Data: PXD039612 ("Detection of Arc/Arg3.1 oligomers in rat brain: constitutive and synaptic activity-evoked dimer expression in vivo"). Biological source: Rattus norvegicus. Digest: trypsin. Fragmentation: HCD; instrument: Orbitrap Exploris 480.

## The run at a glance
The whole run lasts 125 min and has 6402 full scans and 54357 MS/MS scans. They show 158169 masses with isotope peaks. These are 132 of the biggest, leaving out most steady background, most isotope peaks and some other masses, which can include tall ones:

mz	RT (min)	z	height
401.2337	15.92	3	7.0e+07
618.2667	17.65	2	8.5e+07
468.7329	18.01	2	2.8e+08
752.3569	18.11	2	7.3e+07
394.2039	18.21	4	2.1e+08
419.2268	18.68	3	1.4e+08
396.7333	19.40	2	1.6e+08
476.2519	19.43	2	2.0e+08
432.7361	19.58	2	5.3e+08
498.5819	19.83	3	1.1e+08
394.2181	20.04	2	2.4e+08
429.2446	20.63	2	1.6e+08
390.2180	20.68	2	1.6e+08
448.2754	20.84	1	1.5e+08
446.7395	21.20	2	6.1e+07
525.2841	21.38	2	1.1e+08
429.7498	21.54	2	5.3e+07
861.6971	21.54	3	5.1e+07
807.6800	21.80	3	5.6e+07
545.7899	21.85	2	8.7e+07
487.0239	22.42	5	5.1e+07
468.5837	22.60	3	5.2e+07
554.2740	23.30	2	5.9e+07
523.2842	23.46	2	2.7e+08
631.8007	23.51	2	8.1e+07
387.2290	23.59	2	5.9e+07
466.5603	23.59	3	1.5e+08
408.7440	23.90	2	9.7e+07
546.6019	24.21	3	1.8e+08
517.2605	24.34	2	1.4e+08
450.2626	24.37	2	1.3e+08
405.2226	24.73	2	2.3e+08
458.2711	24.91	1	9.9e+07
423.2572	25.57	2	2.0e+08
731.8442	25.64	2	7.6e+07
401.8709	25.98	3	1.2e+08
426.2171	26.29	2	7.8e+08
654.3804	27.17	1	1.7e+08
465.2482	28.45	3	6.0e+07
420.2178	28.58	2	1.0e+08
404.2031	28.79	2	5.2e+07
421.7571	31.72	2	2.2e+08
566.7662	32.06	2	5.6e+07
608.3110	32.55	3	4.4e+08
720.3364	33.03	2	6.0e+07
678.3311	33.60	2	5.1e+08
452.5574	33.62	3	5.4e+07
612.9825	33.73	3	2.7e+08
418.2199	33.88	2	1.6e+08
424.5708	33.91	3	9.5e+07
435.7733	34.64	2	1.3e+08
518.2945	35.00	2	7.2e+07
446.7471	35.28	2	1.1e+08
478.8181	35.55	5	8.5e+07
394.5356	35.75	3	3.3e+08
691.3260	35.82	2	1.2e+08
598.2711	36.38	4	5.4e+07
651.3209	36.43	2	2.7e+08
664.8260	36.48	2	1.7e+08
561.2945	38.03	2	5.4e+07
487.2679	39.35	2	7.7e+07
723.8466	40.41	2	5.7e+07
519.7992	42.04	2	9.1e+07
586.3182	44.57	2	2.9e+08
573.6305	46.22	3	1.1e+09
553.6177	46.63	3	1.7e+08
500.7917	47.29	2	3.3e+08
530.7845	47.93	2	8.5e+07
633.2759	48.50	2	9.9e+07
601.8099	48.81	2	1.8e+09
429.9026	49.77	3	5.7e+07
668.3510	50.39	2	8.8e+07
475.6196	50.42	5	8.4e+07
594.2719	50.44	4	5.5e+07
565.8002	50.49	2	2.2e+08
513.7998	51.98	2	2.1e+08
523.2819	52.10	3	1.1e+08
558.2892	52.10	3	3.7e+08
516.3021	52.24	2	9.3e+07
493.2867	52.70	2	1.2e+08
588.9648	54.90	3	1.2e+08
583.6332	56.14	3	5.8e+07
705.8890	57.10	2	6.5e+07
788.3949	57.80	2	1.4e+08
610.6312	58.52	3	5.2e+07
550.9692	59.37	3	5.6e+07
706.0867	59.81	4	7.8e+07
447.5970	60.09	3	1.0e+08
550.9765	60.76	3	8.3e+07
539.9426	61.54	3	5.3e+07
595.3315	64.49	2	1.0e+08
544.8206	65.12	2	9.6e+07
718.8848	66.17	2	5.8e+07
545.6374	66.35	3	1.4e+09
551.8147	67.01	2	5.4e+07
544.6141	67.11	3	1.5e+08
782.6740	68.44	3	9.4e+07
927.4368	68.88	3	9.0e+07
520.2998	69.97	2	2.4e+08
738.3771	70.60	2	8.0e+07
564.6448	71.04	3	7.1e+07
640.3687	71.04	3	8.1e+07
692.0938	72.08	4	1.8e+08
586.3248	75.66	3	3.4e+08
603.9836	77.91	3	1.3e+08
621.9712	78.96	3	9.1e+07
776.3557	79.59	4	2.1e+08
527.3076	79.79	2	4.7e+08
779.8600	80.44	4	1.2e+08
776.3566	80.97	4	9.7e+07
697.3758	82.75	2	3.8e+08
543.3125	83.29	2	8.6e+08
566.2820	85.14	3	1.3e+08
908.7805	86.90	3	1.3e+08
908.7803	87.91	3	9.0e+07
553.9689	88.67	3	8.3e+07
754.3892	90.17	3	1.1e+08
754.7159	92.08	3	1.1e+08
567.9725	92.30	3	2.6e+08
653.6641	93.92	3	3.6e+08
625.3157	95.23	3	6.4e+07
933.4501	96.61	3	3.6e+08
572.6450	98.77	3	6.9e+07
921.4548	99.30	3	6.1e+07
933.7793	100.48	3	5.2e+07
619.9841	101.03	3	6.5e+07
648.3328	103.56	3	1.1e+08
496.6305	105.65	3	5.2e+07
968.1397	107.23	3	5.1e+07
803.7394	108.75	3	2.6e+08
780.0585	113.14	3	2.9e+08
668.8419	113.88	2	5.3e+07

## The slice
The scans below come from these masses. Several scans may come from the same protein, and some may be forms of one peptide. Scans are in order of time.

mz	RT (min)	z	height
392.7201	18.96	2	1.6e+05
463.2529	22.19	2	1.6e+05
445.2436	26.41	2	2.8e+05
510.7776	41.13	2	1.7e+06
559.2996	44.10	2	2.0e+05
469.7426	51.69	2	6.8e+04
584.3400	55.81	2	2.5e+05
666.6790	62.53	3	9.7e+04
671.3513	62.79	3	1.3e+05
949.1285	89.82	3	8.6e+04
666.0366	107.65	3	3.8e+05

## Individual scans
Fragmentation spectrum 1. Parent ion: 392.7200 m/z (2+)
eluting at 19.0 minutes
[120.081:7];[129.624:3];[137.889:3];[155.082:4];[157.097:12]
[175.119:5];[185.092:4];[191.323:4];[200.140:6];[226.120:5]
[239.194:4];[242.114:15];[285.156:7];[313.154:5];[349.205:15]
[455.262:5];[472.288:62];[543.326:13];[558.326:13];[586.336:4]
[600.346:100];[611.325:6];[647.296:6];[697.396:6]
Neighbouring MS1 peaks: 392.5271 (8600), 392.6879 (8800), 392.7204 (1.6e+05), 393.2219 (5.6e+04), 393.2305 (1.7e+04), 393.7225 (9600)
Sequences that fit: {"SPGAPSIR": "very strong, 99%"}
Matched peaks:
[120.081:7] n/a;[129.624:3] n/a;[137.889:3] n/a;[155.082:4] int(PG);[157.097:12] a2
[175.119:5] y1;[185.092:4] b2;[191.323:4] n/a;[200.140:6] n/a;[226.120:5] int(PGA)
[239.194:4] n/a;[242.114:15] b3;[285.156:7] a4;[313.154:5] b4;[349.205:15] y7^2+
[455.262:5] y4-NH3;[472.288:62] y4;[543.326:13] y5;[558.326:13] n/a;[586.336:4] n/a
[600.346:100] y6;[611.325:6] n/a;[647.296:6] n/a;[697.396:6] y7

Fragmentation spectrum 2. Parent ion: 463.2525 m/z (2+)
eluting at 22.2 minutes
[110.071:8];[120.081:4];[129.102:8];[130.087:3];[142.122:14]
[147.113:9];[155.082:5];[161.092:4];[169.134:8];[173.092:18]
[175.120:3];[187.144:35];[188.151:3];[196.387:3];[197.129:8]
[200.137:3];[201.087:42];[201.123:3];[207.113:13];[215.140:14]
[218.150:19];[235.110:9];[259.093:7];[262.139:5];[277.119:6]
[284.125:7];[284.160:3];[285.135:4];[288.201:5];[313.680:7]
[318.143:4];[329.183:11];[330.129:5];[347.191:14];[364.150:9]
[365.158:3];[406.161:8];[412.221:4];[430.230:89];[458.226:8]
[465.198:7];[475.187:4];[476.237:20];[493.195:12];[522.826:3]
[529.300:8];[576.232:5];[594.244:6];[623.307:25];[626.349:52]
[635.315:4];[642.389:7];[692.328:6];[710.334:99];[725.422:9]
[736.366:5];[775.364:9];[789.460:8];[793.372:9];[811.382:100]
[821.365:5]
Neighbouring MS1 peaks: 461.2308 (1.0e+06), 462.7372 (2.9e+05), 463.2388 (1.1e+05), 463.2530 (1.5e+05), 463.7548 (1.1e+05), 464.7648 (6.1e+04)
Sequences that fit: {"AEVPVPADK": "very strong, 99%"}
Matched peaks:
[110.071:8] n/a;[120.081:4] n/a;[129.102:8] y1-H2O;[130.087:3] y1-NH3;[142.122:14] n/a
[147.113:9] y1;[155.082:5] n/a;[161.092:4] n/a;[169.134:8] n/a;[173.092:18] a2
[175.120:3] n/a;[187.144:35] n/a;[188.151:3] n/a;[196.387:3] n/a;[197.129:8] n/a
[200.137:3] n/a;[201.087:42] b2;[201.123:3] n/a;[207.113:13] n/a;[215.140:14] n/a
[218.150:19] n/a;[235.110:9] n/a;[259.093:7] n/a;[262.139:5] y2;[277.119:6] n/a
[284.125:7] int(PAD);[284.160:3] n/a;[285.135:4] n/a;[288.201:5] n/a;[313.680:7] y6^2+
[318.143:4] n/a;[329.183:11] n/a;[330.129:5] n/a;[347.191:14] n/a;[364.150:9] n/a
[365.158:3] n/a;[406.161:8] n/a;[412.221:4] y4-H2O;[430.230:89] y4;[458.226:8] n/a
[465.198:7] n/a;[475.187:4] n/a;[476.237:20] n/a;[493.195:12] n/a;[522.826:3] n/a
[529.300:8] y5;[576.232:5] n/a;[594.244:6] n/a;[623.307:25] n/a;[626.349:52] y6
[635.315:4] n/a;[642.389:7] n/a;[692.328:6] n/a;[710.334:99] n/a;[725.422:9] y7
[736.366:5] n/a;[775.364:9] n/a;[789.460:8] n/a;[793.372:9] n/a;[811.382:100] n/a
[821.365:5] n/a
Another precursor seems to contribute: ITSFEEAK, charge 2, m/z 462.74; its peaks: b2 215.140, y2 218.150, y3 347.191, y4 476.237, y5 623.307, y6 710.334, y7 811.382

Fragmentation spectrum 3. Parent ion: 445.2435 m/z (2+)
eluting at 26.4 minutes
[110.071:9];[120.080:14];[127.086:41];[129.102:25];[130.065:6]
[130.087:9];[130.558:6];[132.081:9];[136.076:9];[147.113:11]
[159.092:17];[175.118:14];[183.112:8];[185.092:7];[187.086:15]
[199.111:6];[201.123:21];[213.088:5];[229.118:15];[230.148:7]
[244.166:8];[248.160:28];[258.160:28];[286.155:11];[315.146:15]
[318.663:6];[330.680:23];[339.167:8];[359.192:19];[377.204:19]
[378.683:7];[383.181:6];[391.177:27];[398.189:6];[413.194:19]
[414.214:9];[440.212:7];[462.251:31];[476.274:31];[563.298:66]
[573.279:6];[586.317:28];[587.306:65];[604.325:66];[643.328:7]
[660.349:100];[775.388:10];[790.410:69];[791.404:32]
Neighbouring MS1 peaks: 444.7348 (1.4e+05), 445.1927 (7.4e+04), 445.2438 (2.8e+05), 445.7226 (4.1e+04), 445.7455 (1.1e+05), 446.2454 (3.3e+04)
Sequences that fit: {"VWQVETK": "very strong, 99%"}
Matched peaks:
[110.071:9] n/a;[120.080:14] n/a;[127.086:41] n/a;[129.102:25] y1-H2O;[130.065:6] n/a
[130.087:9] y1-NH3;[130.558:6] n/a;[132.081:9] n/a;[136.076:9] n/a;[147.113:11] y1
[159.092:17] imm W;[175.118:14] n/a;[183.112:8] n/a;[185.092:7] n/a;[187.086:15] n/a
[199.111:6] n/a;[201.123:21] int(VE-CO);[213.088:5] n/a;[229.118:15] int(VE);[230.148:7] y2-H2O
[244.166:8] n/a;[248.160:28] y2;[258.160:28] a2;[286.155:11] b2;[315.146:15] int(WQ)
[318.663:6] n/a;[330.680:23] n/a;[339.167:8] n/a;[359.192:19] y3-H2O;[377.204:19] y3
[378.683:7] n/a;[383.181:6] n/a;[391.177:27] n/a;[398.189:6] n/a;[413.194:19] n/a
[414.214:9] b3;[440.212:7] n/a;[462.251:31] n/a;[476.274:31] y4;[563.298:66] n/a
[573.279:6] n/a;[586.317:28] y5-H2O;[587.306:65] y5-NH3;[604.325:66] y5;[643.328:7] n/a
[660.349:100] n/a;[775.388:10] n/a;[790.410:69] y6;[791.404:32] n/a

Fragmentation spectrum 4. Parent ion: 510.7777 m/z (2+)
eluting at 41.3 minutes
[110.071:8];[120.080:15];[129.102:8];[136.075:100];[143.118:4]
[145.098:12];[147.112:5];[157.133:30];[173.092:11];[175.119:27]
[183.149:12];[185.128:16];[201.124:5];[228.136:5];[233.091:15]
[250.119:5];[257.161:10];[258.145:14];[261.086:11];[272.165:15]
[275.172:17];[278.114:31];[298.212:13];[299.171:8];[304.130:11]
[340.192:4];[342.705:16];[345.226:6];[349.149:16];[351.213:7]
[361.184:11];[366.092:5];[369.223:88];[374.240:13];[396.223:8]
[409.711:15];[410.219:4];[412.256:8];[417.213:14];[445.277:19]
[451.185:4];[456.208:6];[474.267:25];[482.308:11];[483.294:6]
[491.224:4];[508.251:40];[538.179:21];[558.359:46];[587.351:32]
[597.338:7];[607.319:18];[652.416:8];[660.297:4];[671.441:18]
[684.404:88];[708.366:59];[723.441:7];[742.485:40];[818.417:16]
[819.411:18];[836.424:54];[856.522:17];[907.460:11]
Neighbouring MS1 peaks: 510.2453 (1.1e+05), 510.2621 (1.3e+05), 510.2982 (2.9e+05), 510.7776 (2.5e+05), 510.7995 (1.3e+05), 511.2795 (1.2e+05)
Sequences that fit: {"AIQTVFGER": "very strong, 99%"}
Matched peaks:
[110.071:8] n/a;[120.080:15] imm F;[129.102:8] n/a;[136.075:100] n/a;[143.118:4] n/a
[145.098:12] n/a;[147.112:5] n/a;[157.133:30] a2;[173.092:11] n/a;[175.119:27] y1
[183.149:12] n/a;[185.128:16] b2;[201.124:5] n/a;[228.136:5] n/a;[233.091:15] n/a
[250.119:5] n/a;[257.161:10] n/a;[258.145:14] n/a;[261.086:11] n/a;[272.165:15] n/a
[275.172:17] n/a;[278.114:31] n/a;[298.212:13] n/a;[299.171:8] n/a;[304.130:11] n/a
[340.192:4] n/a;[342.705:16] n/a;[345.226:6] n/a;[349.149:16] n/a;[351.213:7] n/a
[361.184:11] y3;[366.092:5] n/a;[369.223:88] n/a;[374.240:13] n/a;[396.223:8] b4-H2O
[409.711:15] y7-H2O^2+;[410.219:4] n/a;[412.256:8] n/a;[417.213:14] n/a;[445.277:19] n/a
[451.185:4] n/a;[456.208:6] n/a;[474.267:25] n/a;[482.308:11] n/a;[483.294:6] n/a
[491.224:4] y4-NH3;[508.251:40] y4;[538.179:21] n/a;[558.359:46] n/a;[587.351:32] n/a
[597.338:7] n/a;[607.319:18] y5;[652.416:8] n/a;[660.297:4] n/a;[671.441:18] n/a
[684.404:88] n/a;[708.366:59] y6;[723.441:7] n/a;[742.485:40] n/a;[818.417:16] y7-H2O
[819.411:18] n/a;[836.424:54] y7;[856.522:17] n/a;[907.460:11] n/a
Another precursor seems to contribute: YNALLAVQK, charge 2, m/z 510.30; its peaks: y1 147.112, y2 275.172, b2 278.114, b3 349.149, y3 374.240, y4 445.277, y5 558.359, y6 671.441, y7 742.485, y8 856.522

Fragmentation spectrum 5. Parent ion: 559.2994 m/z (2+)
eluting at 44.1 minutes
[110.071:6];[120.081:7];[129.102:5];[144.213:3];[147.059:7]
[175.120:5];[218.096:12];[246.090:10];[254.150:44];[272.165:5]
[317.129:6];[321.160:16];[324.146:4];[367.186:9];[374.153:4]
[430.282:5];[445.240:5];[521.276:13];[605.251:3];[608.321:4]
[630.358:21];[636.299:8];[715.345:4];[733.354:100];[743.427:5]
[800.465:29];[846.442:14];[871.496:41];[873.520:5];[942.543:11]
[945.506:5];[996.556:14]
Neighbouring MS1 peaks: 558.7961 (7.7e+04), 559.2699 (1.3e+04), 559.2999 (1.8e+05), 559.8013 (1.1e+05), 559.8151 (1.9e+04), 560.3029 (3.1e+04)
Sequences that fit: {"ATVIPDSLC[+71.0371]K": "moderate, 75%"}
Matched peaks:
[110.071:6] n/a;[120.081:7] n/a;[129.102:5] y1-H2O;[144.213:3] n/a;[147.059:7] n/a
[175.120:5] n/a;[218.096:12] n/a;[246.090:10] n/a;[254.150:44] b3-H2O;[272.165:5] b3
[317.129:6] n/a;[321.160:16] y2;[324.146:4] n/a;[367.186:9] y6^2+;[374.153:4] n/a
[430.282:5] n/a;[445.240:5] n/a;[521.276:13] y4;[605.251:3] n/a;[608.321:4] n/a
[630.358:21] n/a;[636.299:8] y5;[715.345:4] y6-H2O;[733.354:100] y6;[743.427:5] n/a
[800.465:29] n/a;[846.442:14] y7;[871.496:41] n/a;[873.520:5] n/a;[942.543:11] n/a
[945.506:5] y8;[996.556:14] n/a

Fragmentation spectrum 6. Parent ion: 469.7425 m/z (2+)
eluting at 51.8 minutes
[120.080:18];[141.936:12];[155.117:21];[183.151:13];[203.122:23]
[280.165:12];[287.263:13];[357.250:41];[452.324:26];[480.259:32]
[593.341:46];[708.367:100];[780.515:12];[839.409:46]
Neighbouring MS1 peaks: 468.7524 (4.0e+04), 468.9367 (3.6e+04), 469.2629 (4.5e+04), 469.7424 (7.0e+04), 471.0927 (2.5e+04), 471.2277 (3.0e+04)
Sequences that fit: {"VMDLAFSR": "very strong, 99%"}
Matched peaks:
[120.080:18] imm F;[141.936:12] n/a;[155.117:21] n/a;[183.151:13] n/a;[203.122:23] a2
[280.165:12] n/a;[287.263:13] n/a;[357.250:41] n/a;[452.324:26] n/a;[480.259:32] y4
[593.341:46] y5;[708.367:100] y6;[780.515:12] n/a;[839.409:46] y7

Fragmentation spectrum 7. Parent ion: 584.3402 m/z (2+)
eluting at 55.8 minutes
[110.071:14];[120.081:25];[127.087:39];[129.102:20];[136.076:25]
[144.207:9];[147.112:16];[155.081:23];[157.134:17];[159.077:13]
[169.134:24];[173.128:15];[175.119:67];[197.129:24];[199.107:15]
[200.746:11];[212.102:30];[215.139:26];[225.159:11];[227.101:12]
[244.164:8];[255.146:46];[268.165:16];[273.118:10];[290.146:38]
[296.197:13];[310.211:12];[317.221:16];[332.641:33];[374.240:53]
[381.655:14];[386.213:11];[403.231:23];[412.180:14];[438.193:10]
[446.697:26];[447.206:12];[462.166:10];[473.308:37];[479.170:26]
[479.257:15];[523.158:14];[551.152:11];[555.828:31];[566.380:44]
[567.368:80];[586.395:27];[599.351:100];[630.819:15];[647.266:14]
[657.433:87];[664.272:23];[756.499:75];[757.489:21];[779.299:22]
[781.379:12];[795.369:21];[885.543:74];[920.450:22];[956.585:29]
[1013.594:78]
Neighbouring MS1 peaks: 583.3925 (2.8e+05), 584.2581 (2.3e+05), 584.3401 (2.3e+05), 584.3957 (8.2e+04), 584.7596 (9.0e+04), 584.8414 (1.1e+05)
Sequences that fit: {"GPGAEVALVGGLK": "very strong, 99%"}
Matched peaks:
[110.071:14] n/a;[120.081:25] n/a;[127.087:39] a2;[129.102:20] y1-H2O;[136.076:25] n/a
[144.207:9] n/a;[147.112:16] y1;[155.081:23] b2;[157.134:17] n/a;[159.077:13] n/a
[169.134:24] n/a;[173.128:15] n/a;[175.119:67] n/a;[197.129:24] n/a;[199.107:15] n/a
[200.746:11] n/a;[212.102:30] b3;[215.139:26] n/a;[225.159:11] n/a;[227.101:12] n/a
[244.164:8] n/a;[255.146:46] n/a;[268.165:16] n/a;[273.118:10] n/a;[290.146:38] n/a
[296.197:13] n/a;[310.211:12] n/a;[317.221:16] y3;[332.641:33] n/a;[374.240:53] y4
[381.655:14] n/a;[386.213:11] n/a;[403.231:23] n/a;[412.180:14] b5;[438.193:10] n/a
[446.697:26] n/a;[447.206:12] n/a;[462.166:10] n/a;[473.308:37] y5;[479.170:26] n/a
[479.257:15] n/a;[523.158:14] n/a;[551.152:11] n/a;[555.828:31] y12^2+;[566.380:44] n/a
[567.368:80] n/a;[586.395:27] y6;[599.351:100] n/a;[630.819:15] n/a;[647.266:14] n/a
[657.433:87] y7;[664.272:23] n/a;[756.499:75] y8;[757.489:21] n/a;[779.299:22] n/a
[781.379:12] n/a;[795.369:21] n/a;[885.543:74] y9;[920.450:22] n/a;[956.585:29] y10
[1013.594:78] y11

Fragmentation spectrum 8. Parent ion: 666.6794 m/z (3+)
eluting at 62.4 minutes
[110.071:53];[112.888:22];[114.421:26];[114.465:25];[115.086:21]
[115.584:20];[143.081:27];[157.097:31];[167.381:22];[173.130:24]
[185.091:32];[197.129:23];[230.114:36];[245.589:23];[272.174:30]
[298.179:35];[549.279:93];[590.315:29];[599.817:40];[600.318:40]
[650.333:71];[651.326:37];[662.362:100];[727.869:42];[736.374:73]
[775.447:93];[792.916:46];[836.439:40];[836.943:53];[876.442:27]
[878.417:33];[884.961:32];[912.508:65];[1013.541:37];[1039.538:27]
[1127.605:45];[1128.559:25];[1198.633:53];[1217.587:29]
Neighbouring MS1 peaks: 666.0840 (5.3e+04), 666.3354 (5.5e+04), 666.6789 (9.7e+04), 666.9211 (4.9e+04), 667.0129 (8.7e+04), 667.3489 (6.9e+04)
Sequences that fit: {"AASPSIC[+57.0215]IANTHLLYNPR": "very strong, 99%"}
Matched peaks:
[110.071:53] imm H;[112.888:22] n/a;[114.421:26] n/a;[114.465:25] n/a;[115.086:21] a2
[115.584:20] n/a;[143.081:27] b2;[157.097:31] int(SP-CO);[167.381:22] n/a;[173.130:24] n/a
[185.091:32] int(SP);[197.129:23] n/a;[230.114:36] b3;[245.589:23] n/a;[272.174:30] y2
[298.179:35] n/a;[549.279:93] y4;[590.315:29] y15^3+;[599.817:40] y10^2+;[600.318:40] y10^2+ iso1
[650.333:71] n/a;[651.326:37] n/a;[662.362:100] y5;[727.869:42] y12-NH3^2+;[736.374:73] y12^2+
[775.447:93] y6;[792.916:46] y13^2+;[836.439:40] y14^2+;[836.943:53] y14^2+ iso1;[876.442:27] y15-NH3^2+
[878.417:33] n/a;[884.961:32] y15^2+;[912.508:65] y7;[1013.541:37] y8;[1039.538:27] n/a
[1127.605:45] y9;[1128.559:25] n/a;[1198.633:53] y10;[1217.587:29] n/a

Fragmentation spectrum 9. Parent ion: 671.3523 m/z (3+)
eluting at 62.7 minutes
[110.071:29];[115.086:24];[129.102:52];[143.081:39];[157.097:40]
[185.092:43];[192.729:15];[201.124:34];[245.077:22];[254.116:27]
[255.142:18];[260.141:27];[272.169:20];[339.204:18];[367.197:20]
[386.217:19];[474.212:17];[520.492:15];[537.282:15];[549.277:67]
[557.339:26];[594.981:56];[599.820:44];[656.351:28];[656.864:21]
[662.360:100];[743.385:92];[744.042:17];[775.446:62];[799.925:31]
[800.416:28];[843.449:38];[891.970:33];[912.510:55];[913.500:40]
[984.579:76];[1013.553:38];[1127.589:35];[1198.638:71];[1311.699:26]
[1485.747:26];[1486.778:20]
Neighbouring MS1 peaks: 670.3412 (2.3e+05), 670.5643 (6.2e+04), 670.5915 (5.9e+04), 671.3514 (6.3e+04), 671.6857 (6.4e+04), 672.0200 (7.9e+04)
Relative to scan 8, the neutral mass is about 14.02 Da heavier. The peaks in common include that scan's y4, y5, y6, y7, y8, y9, y10 and y10^2+. Shifted by that mass, divided by the ion's charge: that scan's y12^2+ to 743.385, y13^2+ to 799.925, y14^2+ to 843.449, y15^2+ to 891.970, y15^3+ to 594.981.
Sequences that fit: {"AASPSIC[+71.0371]IANTHLLYNPR": "strong, 90%"}
Matched peaks:
[110.071:29] imm H;[115.086:24] a2;[129.102:52] n/a;[143.081:39] b2;[157.097:40] int(SP-CO)
[185.092:43] int(SP);[192.729:15] n/a;[201.124:34] int(SI);[245.077:22] n/a;[254.116:27] n/a
[255.142:18] y2-NH3;[260.141:27] n/a;[272.169:20] y2;[339.204:18] n/a;[367.197:20] n/a
[386.217:19] y3;[474.212:17] n/a;[520.492:15] n/a;[537.282:15] n/a;[549.277:67] y4
[557.339:26] n/a;[594.981:56] y15^3+;[599.820:44] y10^2+;[656.351:28] y11^2+;[656.864:21] n/a
[662.360:100] y5;[743.385:92] y12^2+;[744.042:17] n/a;[775.446:62] y6;[799.925:31] y13^2+
[800.416:28] n/a;[843.449:38] y14^2+;[891.970:33] y15^2+;[912.510:55] y7;[913.500:40] n/a
[984.579:76] n/a;[1013.553:38] y8;[1127.589:35] y9;[1198.638:71] y10;[1311.699:26] y11
[1485.747:26] y12;[1486.778:20] n/a

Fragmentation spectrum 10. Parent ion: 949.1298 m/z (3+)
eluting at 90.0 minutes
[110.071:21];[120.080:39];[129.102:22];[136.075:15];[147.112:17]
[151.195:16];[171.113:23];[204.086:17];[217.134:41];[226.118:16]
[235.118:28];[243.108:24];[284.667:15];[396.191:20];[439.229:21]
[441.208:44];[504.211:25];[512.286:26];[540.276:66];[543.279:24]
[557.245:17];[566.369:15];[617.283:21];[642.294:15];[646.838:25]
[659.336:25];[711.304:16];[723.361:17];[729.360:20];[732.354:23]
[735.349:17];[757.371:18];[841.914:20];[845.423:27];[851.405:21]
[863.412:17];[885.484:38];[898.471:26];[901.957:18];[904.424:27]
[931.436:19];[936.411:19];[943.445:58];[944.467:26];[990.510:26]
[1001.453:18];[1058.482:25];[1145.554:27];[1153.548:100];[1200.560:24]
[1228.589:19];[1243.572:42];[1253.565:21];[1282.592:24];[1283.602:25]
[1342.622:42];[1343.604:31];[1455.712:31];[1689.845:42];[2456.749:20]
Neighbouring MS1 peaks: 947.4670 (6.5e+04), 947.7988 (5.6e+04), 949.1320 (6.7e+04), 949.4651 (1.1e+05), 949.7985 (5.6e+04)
Sequences that fit: {"TPQNVPYQDLPHLVNADGQYLFC[+57.0215]R": "strong, 90%"}
Matched peaks:
[110.071:21] imm H;[120.080:39] imm F;[129.102:22] n/a;[136.075:15] imm Y;[147.112:17] n/a
[151.195:16] n/a;[171.113:23] a2;[204.086:17] n/a;[217.134:41] n/a;[226.118:16] n/a
[235.118:28] n/a;[243.108:24] n/a;[284.667:15] n/a;[396.191:20] n/a;[439.229:21] int(PQNV)
[441.208:44] b4;[504.211:25] int(PYQD);[512.286:26] a5;[540.276:66] b5;[543.279:24] n/a
[557.245:17] n/a;[566.369:15] n/a;[617.283:21] n/a;[642.294:15] n/a;[646.838:25] n/a
[659.336:25] n/a;[711.304:16] n/a;[723.361:17] n/a;[729.360:20] n/a;[732.354:23] n/a
[735.349:17] n/a;[757.371:18] n/a;[841.914:20] n/a;[845.423:27] y14^2+;[851.405:21] n/a
[863.412:17] n/a;[885.484:38] n/a;[898.471:26] n/a;[901.957:18] y15^2+;[904.424:27] n/a
[931.436:19] n/a;[936.411:19] n/a;[943.445:58] y7;[944.467:26] n/a;[990.510:26] n/a
[1001.453:18] n/a;[1058.482:25] y8;[1145.554:27] n/a;[1153.548:100] y19^2+;[1200.560:24] n/a
[1228.589:19] n/a;[1243.572:42] y10;[1253.565:21] n/a;[1282.592:24] n/a;[1283.602:25] n/a
[1342.622:42] y11;[1343.604:31] n/a;[1455.712:31] y12;[1689.845:42] y14;[2456.749:20] n/a

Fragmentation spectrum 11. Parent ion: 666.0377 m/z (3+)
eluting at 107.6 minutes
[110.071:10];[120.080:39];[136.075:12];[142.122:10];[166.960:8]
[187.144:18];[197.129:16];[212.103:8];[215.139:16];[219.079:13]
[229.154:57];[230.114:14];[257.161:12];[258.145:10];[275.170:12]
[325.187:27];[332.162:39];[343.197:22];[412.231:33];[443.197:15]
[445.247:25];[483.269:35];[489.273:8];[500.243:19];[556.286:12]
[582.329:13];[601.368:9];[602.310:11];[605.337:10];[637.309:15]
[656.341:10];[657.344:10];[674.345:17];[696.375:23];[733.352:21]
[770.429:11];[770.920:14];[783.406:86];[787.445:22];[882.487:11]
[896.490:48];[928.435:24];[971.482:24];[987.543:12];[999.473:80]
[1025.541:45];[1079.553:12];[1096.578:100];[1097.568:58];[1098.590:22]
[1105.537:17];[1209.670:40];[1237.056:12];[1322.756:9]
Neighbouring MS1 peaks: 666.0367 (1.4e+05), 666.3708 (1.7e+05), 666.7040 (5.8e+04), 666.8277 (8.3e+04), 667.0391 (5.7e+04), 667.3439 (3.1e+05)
Sequences that fit: {"LTQLAM[+15.9949]LLAEISNVAHQK": "very strong, 99%"}
Matched peaks:
[110.071:10] imm H;[120.080:39] n/a;[136.075:12] n/a;[142.122:10] n/a;[166.960:8] n/a
[187.144:18] a2;[197.129:16] b2-H2O;[212.103:8] int(TQ-H2O);[215.139:16] b2;[219.079:13] int(AM[+15.9949])
[229.154:57] n/a;[230.114:14] int(TQ);[257.161:12] y2-H2O;[258.145:10] y2-NH3;[275.170:12] y2
[325.187:27] b3-H2O;[332.162:39] int(LAM[+15.9949]);[343.197:22] b3;[412.231:33] y3;[443.197:15] n/a
[445.247:25] int(LAM[+15.9949]L);[483.269:35] y4;[489.273:8] n/a;[500.243:19] n/a;[556.286:12] n/a
[582.329:13] y5;[601.368:9] n/a;[602.310:11] n/a;[605.337:10] y11^2+;[637.309:15] n/a
[656.341:10] b6-H2O;[657.344:10] n/a;[674.345:17] b6;[696.375:23] y6;[733.352:21] n/a
[770.429:11] n/a;[770.920:14] y14^2+;[783.406:86] y7;[787.445:22] b7;[882.487:11] y16-H2O^2+
[896.490:48] y8;[928.435:24] n/a;[971.482:24] n/a;[987.543:12] n/a;[999.473:80] n/a
[1025.541:45] y9;[1079.553:12] y10-NH3;[1096.578:100] y10;[1097.568:58] n/a;[1098.590:22] n/a
[1105.537:17] n/a;[1209.670:40] y11;[1237.056:12] n/a;[1322.756:9] y12

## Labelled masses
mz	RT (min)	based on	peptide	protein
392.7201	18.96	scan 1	SPGAPSIR	Ank2
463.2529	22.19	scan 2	AEVPVPADK	Angel2
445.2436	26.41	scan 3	VWQVETK	Aamp
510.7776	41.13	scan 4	AIQTVFGER	Cyp46a1
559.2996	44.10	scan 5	ATVIPDSLC[+71.0371]K (uncertain)	Ank2, if the peptide is right
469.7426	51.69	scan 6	VMDLAFSR	Cyp46a1
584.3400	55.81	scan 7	GPGAEVALVGGLK	Angel2
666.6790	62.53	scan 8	AASPSIC[+57.0215]IANTHLLYNPR	Angel2
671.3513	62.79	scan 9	AASPSIC[+71.0371]IANTHLLYNPR	Angel2
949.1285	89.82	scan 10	TPQNVPYQDLPHLVNADGQYLFC[+57.0215]R	Mgll
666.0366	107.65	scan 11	LTQLAM[+15.9949]LLAEISNVAHQK	Angel2

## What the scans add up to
- Scans 2, 7, 8, 9 and 11: 4 peptides of Angel homolog 2 (Angel2, F1LT13). These scans cover residues 299-316, 322-339, 432-440 and 493-505 of its 544 residues.
- Scans 4 and 6: 2 peptides of Cytochrome P450, family 46, subfamily a, polypeptide 1 (Cyp46a1, A0ABK0LFA2). These scans cover residues 111-119 and 140-147 of its 507 residues.